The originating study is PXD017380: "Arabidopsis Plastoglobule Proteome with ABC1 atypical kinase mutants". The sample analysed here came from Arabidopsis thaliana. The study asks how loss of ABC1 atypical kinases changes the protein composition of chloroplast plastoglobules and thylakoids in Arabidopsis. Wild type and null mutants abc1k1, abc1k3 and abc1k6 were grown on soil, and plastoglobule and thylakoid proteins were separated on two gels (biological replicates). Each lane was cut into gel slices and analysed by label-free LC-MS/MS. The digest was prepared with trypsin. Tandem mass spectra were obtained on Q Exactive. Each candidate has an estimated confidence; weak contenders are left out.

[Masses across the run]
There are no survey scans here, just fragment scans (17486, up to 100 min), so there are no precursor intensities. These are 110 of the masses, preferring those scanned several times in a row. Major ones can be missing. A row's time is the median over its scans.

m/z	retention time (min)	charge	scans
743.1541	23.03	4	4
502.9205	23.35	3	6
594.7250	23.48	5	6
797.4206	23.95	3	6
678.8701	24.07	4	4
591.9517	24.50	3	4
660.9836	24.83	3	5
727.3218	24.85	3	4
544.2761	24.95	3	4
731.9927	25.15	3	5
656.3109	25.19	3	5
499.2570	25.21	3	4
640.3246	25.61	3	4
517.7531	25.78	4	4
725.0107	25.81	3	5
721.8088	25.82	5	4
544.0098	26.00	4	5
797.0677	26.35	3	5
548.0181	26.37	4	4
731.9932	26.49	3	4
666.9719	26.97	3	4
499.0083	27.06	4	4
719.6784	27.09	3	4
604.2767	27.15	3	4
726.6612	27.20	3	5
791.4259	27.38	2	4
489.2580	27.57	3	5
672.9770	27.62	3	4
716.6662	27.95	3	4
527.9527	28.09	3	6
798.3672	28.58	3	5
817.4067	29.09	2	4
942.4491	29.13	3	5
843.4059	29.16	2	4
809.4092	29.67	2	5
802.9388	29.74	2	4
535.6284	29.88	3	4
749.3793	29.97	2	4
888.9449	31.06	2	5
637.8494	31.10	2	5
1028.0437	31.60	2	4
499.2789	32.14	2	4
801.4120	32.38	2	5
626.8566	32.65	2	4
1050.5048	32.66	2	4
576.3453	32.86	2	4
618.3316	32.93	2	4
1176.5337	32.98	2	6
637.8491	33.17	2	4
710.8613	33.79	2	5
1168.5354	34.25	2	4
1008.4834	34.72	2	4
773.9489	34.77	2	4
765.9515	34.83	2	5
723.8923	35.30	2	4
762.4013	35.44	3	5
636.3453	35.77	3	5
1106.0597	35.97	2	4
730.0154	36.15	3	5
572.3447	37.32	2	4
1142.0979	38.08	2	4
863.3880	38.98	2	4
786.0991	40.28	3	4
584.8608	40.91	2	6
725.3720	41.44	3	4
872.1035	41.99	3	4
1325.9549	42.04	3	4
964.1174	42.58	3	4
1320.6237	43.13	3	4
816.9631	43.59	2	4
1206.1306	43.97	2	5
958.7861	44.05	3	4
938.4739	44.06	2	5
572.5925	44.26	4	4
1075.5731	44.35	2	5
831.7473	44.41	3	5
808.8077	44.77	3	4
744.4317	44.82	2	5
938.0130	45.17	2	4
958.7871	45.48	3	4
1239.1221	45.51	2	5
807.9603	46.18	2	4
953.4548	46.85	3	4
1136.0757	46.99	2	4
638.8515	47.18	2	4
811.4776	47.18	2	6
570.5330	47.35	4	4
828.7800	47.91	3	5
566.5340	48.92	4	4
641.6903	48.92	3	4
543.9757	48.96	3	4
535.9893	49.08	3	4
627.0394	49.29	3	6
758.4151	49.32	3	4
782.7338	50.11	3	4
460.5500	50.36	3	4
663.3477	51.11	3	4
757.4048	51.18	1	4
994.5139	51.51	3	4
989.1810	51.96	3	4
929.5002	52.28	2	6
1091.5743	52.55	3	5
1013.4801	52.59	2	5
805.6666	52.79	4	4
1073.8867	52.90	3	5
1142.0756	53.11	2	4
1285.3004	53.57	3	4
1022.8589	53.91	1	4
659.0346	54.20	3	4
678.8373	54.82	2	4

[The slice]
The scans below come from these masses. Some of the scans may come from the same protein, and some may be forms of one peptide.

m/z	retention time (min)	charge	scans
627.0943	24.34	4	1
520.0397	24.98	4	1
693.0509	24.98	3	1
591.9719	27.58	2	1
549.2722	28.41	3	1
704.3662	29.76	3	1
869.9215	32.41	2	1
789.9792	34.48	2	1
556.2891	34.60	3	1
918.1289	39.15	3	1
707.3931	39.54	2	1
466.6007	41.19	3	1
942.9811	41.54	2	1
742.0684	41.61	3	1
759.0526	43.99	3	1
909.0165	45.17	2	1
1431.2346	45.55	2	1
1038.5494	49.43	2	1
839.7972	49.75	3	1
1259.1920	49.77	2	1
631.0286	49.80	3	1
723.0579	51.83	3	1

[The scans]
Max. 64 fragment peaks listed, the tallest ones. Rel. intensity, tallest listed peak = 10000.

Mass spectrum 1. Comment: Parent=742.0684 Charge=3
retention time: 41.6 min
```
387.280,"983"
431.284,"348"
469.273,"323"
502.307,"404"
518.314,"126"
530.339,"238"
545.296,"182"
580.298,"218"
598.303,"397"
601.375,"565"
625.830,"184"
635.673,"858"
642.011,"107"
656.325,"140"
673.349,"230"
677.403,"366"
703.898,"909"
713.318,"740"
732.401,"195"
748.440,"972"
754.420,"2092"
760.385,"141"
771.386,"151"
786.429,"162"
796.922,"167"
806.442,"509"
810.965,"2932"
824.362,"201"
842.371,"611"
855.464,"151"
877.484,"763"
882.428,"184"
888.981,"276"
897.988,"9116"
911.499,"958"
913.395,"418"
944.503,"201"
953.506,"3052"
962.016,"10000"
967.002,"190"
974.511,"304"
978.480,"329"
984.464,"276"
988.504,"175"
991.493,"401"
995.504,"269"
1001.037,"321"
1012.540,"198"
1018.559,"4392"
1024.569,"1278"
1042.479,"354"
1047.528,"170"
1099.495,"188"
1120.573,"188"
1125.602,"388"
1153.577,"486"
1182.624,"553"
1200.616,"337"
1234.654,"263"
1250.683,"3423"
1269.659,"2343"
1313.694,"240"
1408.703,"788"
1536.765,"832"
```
Peaks accounted for:
* 601.375 = y5+
* 748.440 = y6+ +F
* 911.499 = y7+ +Y
* 1250.683 = y10+ +PEL
* 703.898 = y11++ +R
* 754.420 = y12++ +T
* 810.965 = y13++ +L
* 897.988 = y14++ +C[Propionamide]
* 962.016 = y15++ +Q
* 1018.559 = y16++ +I
* 974.511 = b8+
* 1200.616 = b10+ +PE
* 1313.694 = b11+ +L
* 888.981 = y14-H2O++
* 953.506 = y15-NH3++
ID: STIQC[Propionamide]LTRPELYFVDVLR (prob. 0.90)
From: Annexin D1 (ANN1, Q9SYT0)

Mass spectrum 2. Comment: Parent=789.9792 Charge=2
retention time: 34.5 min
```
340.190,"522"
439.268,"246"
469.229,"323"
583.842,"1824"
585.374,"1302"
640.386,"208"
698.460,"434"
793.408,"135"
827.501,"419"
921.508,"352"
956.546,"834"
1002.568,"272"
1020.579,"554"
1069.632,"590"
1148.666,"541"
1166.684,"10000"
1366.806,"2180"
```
Peaks accounted for:
* 585.374 = y5+
* 698.460 = y6+ +L
* 827.501 = y7+ +E
* 956.546 = y8+ +E
* 1069.632 = y9+ +L
* 1166.684 = y10+ +P
* 583.842 = y10++
* 640.386 = y11++ +I
* 1366.806 = y12+ +S
* 1148.666 = y10-H2O+
* 340.190 = internal PLE
* 439.268 = internal PNKV
* 469.229 = internal PLEE
ID: VISIPLEELPNKVK (prob. 0.99)
From: Calcium sensing receptor, chloroplastic (CAS, Q9FN48)

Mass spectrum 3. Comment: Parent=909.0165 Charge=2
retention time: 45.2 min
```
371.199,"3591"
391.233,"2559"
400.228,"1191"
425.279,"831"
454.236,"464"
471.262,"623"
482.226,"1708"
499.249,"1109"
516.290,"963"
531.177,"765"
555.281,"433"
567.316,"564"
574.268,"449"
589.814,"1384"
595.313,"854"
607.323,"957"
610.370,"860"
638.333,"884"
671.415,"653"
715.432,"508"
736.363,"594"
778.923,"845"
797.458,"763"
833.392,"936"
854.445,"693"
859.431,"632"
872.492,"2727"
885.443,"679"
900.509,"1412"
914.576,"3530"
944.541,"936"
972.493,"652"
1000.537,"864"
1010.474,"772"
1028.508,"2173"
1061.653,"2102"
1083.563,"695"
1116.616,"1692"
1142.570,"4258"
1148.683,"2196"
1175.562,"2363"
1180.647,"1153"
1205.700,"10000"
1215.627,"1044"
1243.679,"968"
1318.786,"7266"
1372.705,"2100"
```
Peaks accounted for:
* 391.233 = y3+ +FPK
* 914.576 = y8+
* 1061.653 = y9+ +F
* 1148.683 = y10+ +S
* 1205.700 = y11+ +G
* 1318.786 = y12+ +L
* 371.199 = b3+ +QEL
* 499.249 = b4+ +Q
* 482.226 = b4-NH3+
* 595.313 = b5-NH3+
* 885.443 = b8-H2O+
* 1083.563 = b10-H2O+
* 471.262 = a4+
* 900.509 = parent-NH3++
* 425.279 = internal PTIL
* 671.415 = internal PTILVF
ID: QELQLGSFPTILVFPK (prob. 0.90)
From: 5'-adenylylsulfate reductase 1, chloroplastic (APR1, P92979)

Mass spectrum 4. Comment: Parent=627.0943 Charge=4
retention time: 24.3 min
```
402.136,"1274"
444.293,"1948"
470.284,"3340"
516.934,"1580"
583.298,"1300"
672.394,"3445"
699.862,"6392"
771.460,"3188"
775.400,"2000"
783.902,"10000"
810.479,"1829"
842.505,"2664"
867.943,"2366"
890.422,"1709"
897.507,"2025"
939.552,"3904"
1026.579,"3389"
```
Peaks accounted for:
* 672.394 = y6+
* 771.460 = y7+ +V
* 842.505 = y8+ +A
* 939.552 = y9+ +P
* 470.284 = y9++
* 897.507 = y17++
* 583.298 = b5+
* 699.862 = b12++
* 783.902 = b14++ +PA
* 867.943 = b16++ +PA
* 775.400 = b14-NH3++
ID: KPEVEEKKEEATPAPAVVETPVK (prob. 0.90)
From: Plasma membrane-associated cation-binding protein 1 (PCAP1, Q96262)

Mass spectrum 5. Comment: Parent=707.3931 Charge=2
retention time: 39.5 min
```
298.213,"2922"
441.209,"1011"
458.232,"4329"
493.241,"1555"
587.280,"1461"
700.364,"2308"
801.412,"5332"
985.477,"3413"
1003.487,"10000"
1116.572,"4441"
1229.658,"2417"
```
Peaks accounted for:
* 458.232 = y4+
* 587.280 = y5+ +E
* 700.364 = y6+ +L
* 801.412 = y7+ +T
* 1003.487 = y8+ +W[Oxidation]
* 1116.572 = y9+ +L
* 1229.658 = y10+ +L
* 298.213 = b3+ +AIL
* 441.209 = y4-NH3+
* 985.477 = y8-H2O+
* 493.241 = y8-H2O++
ID: AILLW[Oxidation]TLEPGER (prob. 0.90)
From: Annexin D1 (ANN1, Q9SYT0)

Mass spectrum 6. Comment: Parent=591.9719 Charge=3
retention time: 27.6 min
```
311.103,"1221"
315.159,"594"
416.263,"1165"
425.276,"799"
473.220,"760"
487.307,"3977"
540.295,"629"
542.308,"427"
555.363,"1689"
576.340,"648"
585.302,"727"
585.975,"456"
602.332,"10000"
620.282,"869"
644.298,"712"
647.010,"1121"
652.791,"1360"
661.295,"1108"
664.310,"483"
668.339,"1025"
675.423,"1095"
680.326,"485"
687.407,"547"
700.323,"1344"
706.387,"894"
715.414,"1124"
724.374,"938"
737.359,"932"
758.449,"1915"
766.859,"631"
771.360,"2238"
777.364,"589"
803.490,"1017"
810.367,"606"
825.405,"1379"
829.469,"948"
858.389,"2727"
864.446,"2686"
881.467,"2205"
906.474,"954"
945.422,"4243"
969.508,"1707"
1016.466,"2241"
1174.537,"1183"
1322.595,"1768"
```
Peaks accounted for:
* 540.295 = y4+
* 700.323 = y5+ +C[Carbamidomethyl]
* 771.360 = y6+ +A
* 858.389 = y7+ +S
* 945.422 = y8+ +S
* 473.220 = y8++
* 1016.466 = y9+ +A
* 1174.537 = y11+ +SA
* 644.298 = y12++ +L
* 766.859 = y15++ +SSA
* 687.407 = b7+
* 758.449 = b8+ +A
* 829.469 = b9+ +A
* 585.975 = parent-H2O+++
ID: KLSSALSAASSAC[Carbamidomethyl]DHIR (prob. 0.99)
From: Malate dehydrogenase 1, cytoplasmic (MDH1, P93819) (or a close relative)

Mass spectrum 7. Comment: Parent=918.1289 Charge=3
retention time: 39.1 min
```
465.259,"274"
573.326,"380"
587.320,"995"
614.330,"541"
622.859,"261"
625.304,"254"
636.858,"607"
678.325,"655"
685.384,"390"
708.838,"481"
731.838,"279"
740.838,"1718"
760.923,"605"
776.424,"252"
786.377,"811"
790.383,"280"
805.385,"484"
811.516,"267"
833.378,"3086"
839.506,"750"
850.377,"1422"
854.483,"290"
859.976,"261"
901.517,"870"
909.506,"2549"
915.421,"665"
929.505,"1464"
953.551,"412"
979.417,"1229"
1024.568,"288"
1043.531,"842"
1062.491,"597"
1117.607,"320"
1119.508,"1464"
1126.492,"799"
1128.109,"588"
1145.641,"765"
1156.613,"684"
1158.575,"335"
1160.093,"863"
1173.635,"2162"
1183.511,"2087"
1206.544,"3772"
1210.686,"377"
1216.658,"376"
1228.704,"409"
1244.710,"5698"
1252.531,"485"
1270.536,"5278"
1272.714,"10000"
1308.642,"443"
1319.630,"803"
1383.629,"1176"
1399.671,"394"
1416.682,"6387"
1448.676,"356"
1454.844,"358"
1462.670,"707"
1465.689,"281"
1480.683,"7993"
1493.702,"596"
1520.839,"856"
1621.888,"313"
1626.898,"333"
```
Peaks accounted for:
* 678.325 = y5+
* 850.377 = y7+ +GD
* 979.417 = y8+ +E
* 1126.492 = y9+ +F
* 1183.511 = y10+ +G
* 1270.536 = y11+ +S
* 1383.629 = y12+ +I
* 1480.683 = y13+ +P
* 740.838 = y13++
* 790.383 = y14++ +V
* 1160.093 = y20++
* 929.505 = b8+
* 465.259 = b8++
* 1173.635 = b10+ +PF
* 587.320 = b10++
* 1272.714 = b11+ +V
* 636.858 = b11++
* 685.384 = b12++ +P
* 1626.898 = b15+ +ISG
* 614.330 = y5-CH4SO+
* 786.377 = y7-CH4SO+
* 915.421 = y8-CH4SO+
* 1062.491 = y9-CH4SO+
* 1119.508 = y10-CH4SO+
* 1206.544 = y11-CH4SO+
* 1252.531 = y11-H2O+
* 1319.630 = y12-CH4SO+
* 1416.682 = y13-CH4SO+
* 1462.670 = y13-H2O+
* 731.838 = y13-H2O++
* 1156.613 = b10-NH3+
* 776.424 = b14-H2O++
* 901.517 = a8+
* 1145.641 = a10+
* 1244.710 = a11+
ID: VGYNPDK[Trimethyl]IPFVPISGFEGDNM[Oxidation]IER (prob. 0.35)
From: Elongation factor 1-alpha 1 (A1, P0DH99), if the peptide is right

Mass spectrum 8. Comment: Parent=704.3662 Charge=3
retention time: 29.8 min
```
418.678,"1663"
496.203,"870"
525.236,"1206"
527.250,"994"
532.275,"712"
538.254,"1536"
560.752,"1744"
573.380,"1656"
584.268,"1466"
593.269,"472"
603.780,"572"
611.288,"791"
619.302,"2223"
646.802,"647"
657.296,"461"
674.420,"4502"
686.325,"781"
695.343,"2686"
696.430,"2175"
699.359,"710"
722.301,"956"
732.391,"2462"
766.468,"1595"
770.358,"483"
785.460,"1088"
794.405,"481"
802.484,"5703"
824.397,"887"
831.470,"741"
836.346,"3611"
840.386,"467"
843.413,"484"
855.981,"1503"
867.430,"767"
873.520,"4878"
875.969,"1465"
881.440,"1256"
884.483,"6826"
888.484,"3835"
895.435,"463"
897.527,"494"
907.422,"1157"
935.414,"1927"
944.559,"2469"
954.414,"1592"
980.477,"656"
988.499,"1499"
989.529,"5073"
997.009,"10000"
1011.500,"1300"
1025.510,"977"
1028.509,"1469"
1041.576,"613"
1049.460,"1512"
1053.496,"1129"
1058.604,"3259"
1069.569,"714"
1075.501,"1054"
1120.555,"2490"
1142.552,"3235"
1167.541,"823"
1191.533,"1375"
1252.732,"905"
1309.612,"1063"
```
Peaks accounted for: nothing assigned
ID: unassigned

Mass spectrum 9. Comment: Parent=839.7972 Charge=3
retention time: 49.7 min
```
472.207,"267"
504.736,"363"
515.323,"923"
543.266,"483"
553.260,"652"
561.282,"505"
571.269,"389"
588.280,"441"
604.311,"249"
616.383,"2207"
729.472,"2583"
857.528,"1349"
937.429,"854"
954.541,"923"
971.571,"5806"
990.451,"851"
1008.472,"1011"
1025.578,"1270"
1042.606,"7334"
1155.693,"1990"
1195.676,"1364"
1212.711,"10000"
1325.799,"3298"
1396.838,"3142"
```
Peaks accounted for:
* 616.383 = y5+
* 729.472 = y6+ +L
* 857.528 = y7+ +Q
* 971.571 = y8+ +N
* 1042.606 = y9+ +A
* 1155.693 = y10+ +I
* 1212.711 = y11+ +G
* 1325.799 = y12+ +L
* 1396.838 = y13+ +A
* 937.429 = b9+
* 1008.472 = b10+ +A
* 954.541 = y8-NH3+
* 1025.578 = y9-NH3+
* 472.207 = b5-H2O+
* 990.451 = b10-H2O+
ID: ATTESVYNAALALGIANQLTNILR (prob. 0.99)
From: Phytoene synthase 1, chloroplastic (PSY1, P37271)

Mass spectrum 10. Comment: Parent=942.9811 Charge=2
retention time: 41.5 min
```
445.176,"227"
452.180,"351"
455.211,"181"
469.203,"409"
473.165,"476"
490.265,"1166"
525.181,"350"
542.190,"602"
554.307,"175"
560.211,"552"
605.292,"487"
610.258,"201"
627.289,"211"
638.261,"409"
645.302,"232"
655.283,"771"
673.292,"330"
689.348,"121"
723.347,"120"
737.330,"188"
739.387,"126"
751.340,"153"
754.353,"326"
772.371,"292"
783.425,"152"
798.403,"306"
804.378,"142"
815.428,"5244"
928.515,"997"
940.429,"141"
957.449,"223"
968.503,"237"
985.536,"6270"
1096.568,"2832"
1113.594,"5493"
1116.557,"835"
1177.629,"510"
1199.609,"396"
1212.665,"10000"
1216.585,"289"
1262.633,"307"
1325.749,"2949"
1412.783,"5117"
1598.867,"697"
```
Peaks accounted for:
* 490.265 = y4+
* 605.292 = y5+ +D
* 815.428 = y7+ +PI
* 928.515 = y8+ +L
* 985.536 = y9+ +G
* 1113.594 = y10+ +Q
* 1212.665 = y11+ +V
* 1325.749 = y12+ +I
* 1412.783 = y13+ +S
* 1598.867 = y14+ +W
* 560.211 = b5+
* 673.292 = b6+ +I
* 772.371 = b7+ +V
* 957.449 = b9+ +QG
* 798.403 = y7-NH3+
* 968.503 = y9-NH3+
* 1096.568 = y10-NH3+
* 655.283 = b6-H2O+
* 754.353 = b7-H2O+
* 940.429 = b9-NH3+
* 645.302 = a6+
ID: NGDWSIVQGLPIDEVSR (prob. 0.99)
From: Malate dehydrogenase 1, cytoplasmic (MDH1, P93819)

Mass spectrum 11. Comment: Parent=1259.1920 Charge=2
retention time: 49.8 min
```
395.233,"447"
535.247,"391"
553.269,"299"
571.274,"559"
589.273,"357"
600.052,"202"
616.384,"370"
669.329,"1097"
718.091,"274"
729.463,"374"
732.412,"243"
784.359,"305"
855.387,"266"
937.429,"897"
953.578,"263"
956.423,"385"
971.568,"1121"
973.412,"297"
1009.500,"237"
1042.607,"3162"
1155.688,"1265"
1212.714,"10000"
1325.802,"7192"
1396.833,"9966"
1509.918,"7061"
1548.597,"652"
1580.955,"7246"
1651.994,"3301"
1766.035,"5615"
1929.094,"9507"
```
Same neutral mass as scan 9, in a different charge state and at about the same time. Shared peaks include scan 9's y5+, y6+, y8+, y9+, y10+, y11+, y12+ and y13+.
Peaks accounted for:
* 616.384 = y5+
* 729.463 = y6+ +L
* 971.568 = y8+ +NQ
* 1042.607 = y9+ +A
* 1155.688 = y10+ +I
* 1212.714 = y11+ +G
* 1325.802 = y12+ +L
* 1396.833 = y13+ +A
* 1509.918 = y14+ +L
* 1580.955 = y15+ +A
* 1651.994 = y16+ +A
* 1766.035 = y17+ +N
* 1929.094 = y18+ +Y
* 937.429 = b9+
* 571.274 = b6-H2O+
ID: ATTESVYNAALALGIANQLTNILR (prob. 0.99)
From: Phytoene synthase 1, chloroplastic (PSY1, P37271)

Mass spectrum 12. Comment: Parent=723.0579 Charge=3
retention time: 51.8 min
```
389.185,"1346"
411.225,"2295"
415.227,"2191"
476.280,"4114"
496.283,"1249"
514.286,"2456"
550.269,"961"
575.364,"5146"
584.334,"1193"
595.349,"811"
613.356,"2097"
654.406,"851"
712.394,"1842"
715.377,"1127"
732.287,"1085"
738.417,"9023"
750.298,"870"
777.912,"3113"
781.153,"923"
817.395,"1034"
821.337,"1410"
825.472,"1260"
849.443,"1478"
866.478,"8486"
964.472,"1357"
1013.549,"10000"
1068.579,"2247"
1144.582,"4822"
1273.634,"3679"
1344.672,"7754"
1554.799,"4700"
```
Peaks accounted for:
* 476.280 = y4+
* 738.417 = y6+ +YV
* 866.478 = y7+ +Q
* 1013.549 = y8+ +F
* 1144.582 = y9+ +M
* 1273.634 = y10+ +E
* 1344.672 = y11+ +A
* 1554.799 = y13+ +PL
* 777.912 = y13++
* 514.286 = b5+
* 613.356 = b6+ +V
* 849.443 = y7-NH3+
* 496.283 = b5-H2O+
* 595.349 = b6-H2O+
* 411.225 = internal PLAE
ID: VVDSLVPLAEMFQYVSTLR (prob. 0.99)
From: Elongation factor G, chloroplastic (CPEFG, Q9SI75)

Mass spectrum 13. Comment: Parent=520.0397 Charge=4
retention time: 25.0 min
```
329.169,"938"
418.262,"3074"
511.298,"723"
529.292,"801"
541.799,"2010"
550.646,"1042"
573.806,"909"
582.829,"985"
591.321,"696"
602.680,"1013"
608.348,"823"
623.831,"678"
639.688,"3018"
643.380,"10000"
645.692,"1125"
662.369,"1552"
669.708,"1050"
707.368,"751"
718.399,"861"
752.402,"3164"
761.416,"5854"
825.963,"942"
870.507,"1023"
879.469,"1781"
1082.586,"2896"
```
Peaks accounted for:
* 418.262 = y4+
* 643.380 = y6+ +PQ
* 870.507 = y8+ +VQ
* 1082.586 = y10+ +PD
* 541.799 = y10++
* 761.416 = y14++
* 550.646 = y15+++ +K
* 602.680 = y17+++ +GV
* 645.692 = y18+++ +E
ID: AAEGVKPVDKPDVQPQLGTK (prob. 0.90)
From: Nucleic acid-binding, OB-fold-like protein (At2g40660, Q93VB0)

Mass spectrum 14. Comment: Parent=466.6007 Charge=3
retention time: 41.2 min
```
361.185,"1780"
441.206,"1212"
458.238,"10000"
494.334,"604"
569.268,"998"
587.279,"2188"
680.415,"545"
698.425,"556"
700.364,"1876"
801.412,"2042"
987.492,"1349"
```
Compared with scan 5, the neutral mass is about 15.99 Da lighter. Recurring here: that scan's y4+, y5+, y6+ and y7+. Shifted by that mass: scan 5's y8+ to 987.492.
Peaks accounted for:
* 361.185 = y3+ +GER
* 458.238 = y4+ +P
* 587.279 = y5+ +E
* 700.364 = y6+ +L
* 801.412 = y7+ +T
* 987.492 = y8+ +W
* 698.425 = b6+
* 441.206 = y4-NH3+
* 569.268 = y5-H2O+
* 680.415 = b6-H2O+
ID: AILLWTLEPGER (prob. 0.99)
From: Annexin D1 (ANN1, Q9SYT0)

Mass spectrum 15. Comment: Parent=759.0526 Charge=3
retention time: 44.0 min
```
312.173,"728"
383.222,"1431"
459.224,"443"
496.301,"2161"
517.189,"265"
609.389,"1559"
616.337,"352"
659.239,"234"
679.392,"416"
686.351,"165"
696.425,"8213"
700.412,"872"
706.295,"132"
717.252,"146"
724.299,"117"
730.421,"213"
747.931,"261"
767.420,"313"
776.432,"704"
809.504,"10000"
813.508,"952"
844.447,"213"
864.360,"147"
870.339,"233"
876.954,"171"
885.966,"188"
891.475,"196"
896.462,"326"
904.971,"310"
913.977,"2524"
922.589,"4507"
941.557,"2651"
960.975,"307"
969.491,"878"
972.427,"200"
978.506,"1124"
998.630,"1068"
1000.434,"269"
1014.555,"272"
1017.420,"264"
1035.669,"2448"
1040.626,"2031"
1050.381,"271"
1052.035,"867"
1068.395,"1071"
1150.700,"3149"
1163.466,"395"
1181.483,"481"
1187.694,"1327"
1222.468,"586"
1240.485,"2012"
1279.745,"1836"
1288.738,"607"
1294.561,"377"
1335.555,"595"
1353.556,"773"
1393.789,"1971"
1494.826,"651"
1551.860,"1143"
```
Peaks accounted for:
* 383.222 = y3+ +AHR
* 496.301 = y4+ +L
* 609.389 = y5+ +I
* 696.425 = y6+ +S
* 809.504 = y7+ +I
* 922.589 = y8+ +I
* 1035.669 = y9+ +L
* 1150.700 = y10+ +D
* 1279.745 = y11+ +E
* 1393.789 = y12+ +N
* 1494.826 = y13+ +T
* 747.931 = y13++
* 1551.860 = y14+ +G
* 776.432 = y14++
* 913.977 = y16++ +GW[Dioxidation]
* 978.506 = y17++ +E
* 1052.035 = y18++ +F
* 724.299 = b6+
* 1240.485 = b11+
* 1353.556 = b12+ +L
* 679.392 = y6-NH3+
* 767.420 = y14-H2O++
* 876.954 = y15-NH3++
* 904.971 = y16-H2O++
* 969.491 = y17-H2O++
* 706.295 = b6-H2O+
* 864.360 = b8-H2O+
* 1222.468 = b11-H2O+
* 1335.555 = b12-H2O+
ID: TAFEGW[Dioxidation]GTNEDLIISILAHR (prob. 0.90)
From: Annexin D1 (ANN1, Q9SYT0)

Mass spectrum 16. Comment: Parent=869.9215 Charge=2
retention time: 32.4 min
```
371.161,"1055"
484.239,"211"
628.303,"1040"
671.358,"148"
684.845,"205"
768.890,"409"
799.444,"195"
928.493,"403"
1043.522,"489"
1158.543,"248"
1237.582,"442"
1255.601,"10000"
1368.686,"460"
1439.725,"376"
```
Peaks accounted for:
* 671.358 = y5+
* 799.444 = y6+ +K
* 928.493 = y7+ +E
* 1043.522 = y8+ +D
* 1158.543 = y9+ +D
* 1255.601 = y10+ +P
* 628.303 = y10++
* 1368.686 = y11+ +I
* 684.845 = y11++
* 1439.725 = y12+ +A
* 768.890 = y13++ +P
* 371.161 = b4+
* 484.239 = b5+ +I
* 1237.582 = y10-H2O+
ID: DSPAIPDDEKYSFVR (prob. 0.99)
From: transaldolase (At1g12230, F4IC59)

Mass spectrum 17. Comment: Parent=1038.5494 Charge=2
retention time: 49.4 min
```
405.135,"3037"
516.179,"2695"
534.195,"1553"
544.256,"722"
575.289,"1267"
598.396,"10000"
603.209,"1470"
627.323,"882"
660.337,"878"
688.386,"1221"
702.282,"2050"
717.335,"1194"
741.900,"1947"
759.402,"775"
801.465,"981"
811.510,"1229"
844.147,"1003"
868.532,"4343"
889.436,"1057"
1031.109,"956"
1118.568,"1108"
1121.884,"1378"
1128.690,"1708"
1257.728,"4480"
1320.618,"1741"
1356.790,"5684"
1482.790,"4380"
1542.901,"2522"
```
Peaks accounted for:
* 598.396 = y5+
* 811.510 = y7+ +NV
* 868.532 = y8+ +G
* 1128.690 = y10+ +FL
* 1257.728 = y11+ +E
* 1356.790 = y12+ +V
* 1542.901 = y14+ +SV
* 534.195 = b4+
* 516.179 = b4-H2O+
* 603.209 = b5-H2O+
* 702.282 = b6-H2O+
ID: [Acetyl]-M[Oxidation]NTESVVEFLGNVPLLQK (prob. 0.90)
From: Acyl-CoA hydrolase 2 (ACH2, F4HU51)

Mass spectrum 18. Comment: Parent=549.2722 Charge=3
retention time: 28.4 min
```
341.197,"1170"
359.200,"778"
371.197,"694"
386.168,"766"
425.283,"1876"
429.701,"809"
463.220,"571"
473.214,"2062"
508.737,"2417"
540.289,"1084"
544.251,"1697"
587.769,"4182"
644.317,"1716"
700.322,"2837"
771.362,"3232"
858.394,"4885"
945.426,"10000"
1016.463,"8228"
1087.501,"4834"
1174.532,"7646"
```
Compared with scan 6, this peptide measures about 128.10 Da lighter. Shared peaks include that scan's y4+, y5+, y6+, y7+, y8+, y8++, y9+ and y11+.
Peaks accounted for:
* 540.289 = y4+
* 700.322 = y5+ +C[Carbamidomethyl]
* 771.362 = y6+ +A
* 858.394 = y7+ +S
* 429.701 = y7++
* 945.426 = y8+ +S
* 473.214 = y8++
* 1016.463 = y9+ +A
* 508.737 = y9++
* 1087.501 = y10+ +A
* 544.251 = y10++
* 1174.532 = y11+ +S
* 587.769 = y11++
* 644.317 = y12++ +L
ID: LSSALSAASSAC[Carbamidomethyl]DHIR (prob. 0.99)
From: Malate dehydrogenase 1, cytoplasmic (MDH1, P93819) (or a close relative)

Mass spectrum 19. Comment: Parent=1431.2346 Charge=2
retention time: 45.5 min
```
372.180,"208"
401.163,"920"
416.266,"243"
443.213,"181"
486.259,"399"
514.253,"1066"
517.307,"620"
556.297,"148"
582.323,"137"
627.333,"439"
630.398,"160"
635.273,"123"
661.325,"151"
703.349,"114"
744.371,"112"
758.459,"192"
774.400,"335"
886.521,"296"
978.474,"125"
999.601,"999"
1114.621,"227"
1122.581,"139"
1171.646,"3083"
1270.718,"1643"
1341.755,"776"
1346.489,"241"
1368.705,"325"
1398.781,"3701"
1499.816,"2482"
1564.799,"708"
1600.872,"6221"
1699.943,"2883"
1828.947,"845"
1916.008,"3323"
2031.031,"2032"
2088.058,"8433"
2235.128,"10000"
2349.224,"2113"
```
Peaks accounted for:
* 416.266 = y4+
* 517.307 = y5+ +T
* 630.398 = y6+ +I
* 758.459 = y7+ +Q
* 886.521 = y8+ +Q
* 999.601 = y9+ +L
* 1114.621 = y10+ +D
* 1171.646 = y11+ +G
* 1270.718 = y12+ +V
* 1341.755 = y13+ +A
* 1398.781 = y14+ +G
* 1499.816 = y15+ +T
* 1600.872 = y16+ +T
* 1699.943 = y17+ +V
* 1828.947 = y18+ +E
* 1916.008 = y19+ +S
* 2031.031 = y20+ +D
* 2088.058 = y21+ +G
* 2235.128 = y22+ +F
* 401.163 = b4+
* 514.253 = b5+ +I
* 627.333 = b6+ +I
* 774.400 = b7+ +F
* 486.259 = a5+
* 372.180 = internal EEI
* 443.213 = internal AEEI
ID: AAEEIIFGDSEVTTGAVGDLQQITGLAR (prob. 0.99)
From: ATP-dependent zinc metalloprotease FTSH 2, chloroplastic (FTSH2, O80860)

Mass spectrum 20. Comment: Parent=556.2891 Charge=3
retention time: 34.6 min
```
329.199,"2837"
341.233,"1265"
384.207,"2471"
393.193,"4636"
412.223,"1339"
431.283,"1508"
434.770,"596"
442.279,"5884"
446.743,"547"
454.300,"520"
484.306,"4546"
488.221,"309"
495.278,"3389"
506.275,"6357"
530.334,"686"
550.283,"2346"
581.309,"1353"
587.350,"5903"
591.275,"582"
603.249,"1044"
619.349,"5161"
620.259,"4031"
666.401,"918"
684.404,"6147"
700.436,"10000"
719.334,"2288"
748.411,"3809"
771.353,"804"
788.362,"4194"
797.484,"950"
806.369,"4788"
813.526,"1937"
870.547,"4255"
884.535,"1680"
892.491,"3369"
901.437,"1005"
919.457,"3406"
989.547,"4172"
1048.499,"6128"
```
Peaks accounted for:
* 393.193 = y3+ +AM[Oxidation]R
* 506.275 = y4+ +I
* 619.349 = y5+ +I
* 748.411 = y6+ +E
* 620.259 = b5+
* 719.334 = b6+ +V
* 806.369 = b7+ +S
* 919.457 = b8+ +L
* 1048.499 = b9+ +E
* 442.279 = y4-CH4SO+
* 684.404 = y6-CH4SO+
* 797.484 = y7-CH4SO+
* 488.221 = b4-NH3+
* 603.249 = b5-NH3+
* 788.362 = b7-H2O+
* 901.437 = b8-H2O+
* 550.283 = parent-H2O+++
ID: KFDNDVSLEIIAM[Oxidation]R (prob. 0.99)
From: ATP-dependent zinc metalloprotease FTSH 2, chloroplastic (FTSH2, O80860)

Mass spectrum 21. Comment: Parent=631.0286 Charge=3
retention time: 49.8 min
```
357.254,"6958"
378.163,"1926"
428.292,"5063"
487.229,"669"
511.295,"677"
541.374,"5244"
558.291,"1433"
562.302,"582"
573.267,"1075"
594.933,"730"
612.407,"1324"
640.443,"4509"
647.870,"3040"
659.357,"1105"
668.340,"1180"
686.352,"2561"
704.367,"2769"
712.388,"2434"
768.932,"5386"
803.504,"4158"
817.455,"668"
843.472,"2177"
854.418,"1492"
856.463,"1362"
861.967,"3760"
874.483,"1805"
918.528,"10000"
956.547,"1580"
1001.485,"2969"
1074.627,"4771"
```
Peaks accounted for:
* 357.254 = y3+ +PLK
* 428.292 = y4+ +A
* 541.374 = y5+ +I
* 640.443 = y6+ +V
* 803.504 = y7+ +Y
* 918.528 = y8+ +D
* 1074.627 = y10+ +GV
* 704.367 = b6+
* 817.455 = b7+ +L
* 874.483 = b8+ +G
* 487.229 = b4-NH3+
* 573.267 = b5-H2O+
* 686.352 = b6-H2O+
* 856.463 = b8-H2O+
ID: QDLFSLLGVDYVIAPLK (prob. 0.99)
From: transaldolase (At1g12230, F4IC59)

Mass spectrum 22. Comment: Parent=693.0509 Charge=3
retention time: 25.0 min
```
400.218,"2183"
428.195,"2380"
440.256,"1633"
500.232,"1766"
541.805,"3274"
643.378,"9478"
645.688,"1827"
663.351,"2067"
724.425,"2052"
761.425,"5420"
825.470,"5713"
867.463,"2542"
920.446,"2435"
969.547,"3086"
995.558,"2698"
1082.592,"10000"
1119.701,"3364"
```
The same neutral mass as scan 13, at another charge and at about the same time. The peaks in common include that scan's y6+, y10+, y10++ and y14++.
Peaks accounted for:
* 643.378 = y6+
* 1082.592 = y10+
* 541.805 = y10++
* 761.425 = y14++
* 825.470 = y15++ +K
* 867.463 = b9+
* 995.558 = b10+ +K
* 440.256 = internal KPVD
ID: AAEGVKPVDKPDVQPQLGTK (prob. 0.90)
From: Nucleic acid-binding, OB-fold-like protein (At2g40660, Q93VB0)

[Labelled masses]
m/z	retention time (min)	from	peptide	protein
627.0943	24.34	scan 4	KPEVEEKKEEATPAPAVVETPVK	PCAP1
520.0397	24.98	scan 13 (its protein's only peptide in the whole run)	AAEGVKPVDKPDVQPQLGTK	Nucleic acid-binding, OB-fold-like protein (Q93VB0) (rests on one peptide)
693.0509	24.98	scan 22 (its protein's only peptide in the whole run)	AAEGVKPVDKPDVQPQLGTK	Nucleic acid-binding, OB-fold-like protein (Q93VB0) (rests on one peptide)
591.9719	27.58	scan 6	KLSSALSAASSAC[Carbamidomethyl]DHIR	MDH1 (or a close relative)
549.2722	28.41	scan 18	LSSALSAASSAC[Carbamidomethyl]DHIR	MDH1 (or a close relative)
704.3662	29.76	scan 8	unknown	-
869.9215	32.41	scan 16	DSPAIPDDEKYSFVR	transaldolase (F4IC59)
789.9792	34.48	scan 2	VISIPLEELPNKVK	CAS
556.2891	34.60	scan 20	KFDNDVSLEIIAM[Oxidation]R	FTSH2
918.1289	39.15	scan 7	VGYNPDK[Trimethyl]IPFVPISGFEGDNM[Oxidation]IER (only a guess)	A1, if the peptide is right
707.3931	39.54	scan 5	AILLW[Oxidation]TLEPGER	ANN1
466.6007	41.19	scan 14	AILLWTLEPGER	ANN1
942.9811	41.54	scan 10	NGDWSIVQGLPIDEVSR	MDH1
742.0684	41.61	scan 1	STIQC[Propionamide]LTRPELYFVDVLR	ANN1
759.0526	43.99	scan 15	TAFEGW[Dioxidation]GTNEDLIISILAHR	ANN1
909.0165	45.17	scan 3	QELQLGSFPTILVFPK	APR1
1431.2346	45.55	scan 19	AAEEIIFGDSEVTTGAVGDLQQITGLAR	FTSH2
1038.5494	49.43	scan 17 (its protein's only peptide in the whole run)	[Acetyl]-M[Oxidation]NTESVVEFLGNVPLLQK	ACH2 (rests on one peptide)
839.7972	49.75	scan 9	ATTESVYNAALALGIANQLTNILR	PSY1
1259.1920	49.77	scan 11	ATTESVYNAALALGIANQLTNILR	PSY1
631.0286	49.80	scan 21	QDLFSLLGVDYVIAPLK	transaldolase (F4IC59)
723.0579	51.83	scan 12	VVDSLVPLAEMFQYVSTLR	CPEFG

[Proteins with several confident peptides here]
- Scans 1, 5, 14 and 15: 3 peptides of Annexin D1 (ANN1, Q9SYT0). These scans cover residues 22-41, 76-87 and 235-252 of its 317 residues.
- Scans 6, 10 and 18: 3 peptides of Malate dehydrogenase 1, cytoplasmic (MDH1, P93819). These scans cover residues 240-256 and 294-310 of its 332 residues. 2 of the peptides could also come from a close relative.
- Scans 16 and 21: 2 peptides of transaldolase (At1g12230, F4IC59). These scans cover residues 326-342 and 349-363 of its 427 residues.
- Scans 19 and 20: 2 peptides of ATP-dependent zinc metalloprotease FTSH 2, chloroplastic (FTSH2, O80860). These scans cover residues 414-427 and 548-575 of its 695 residues.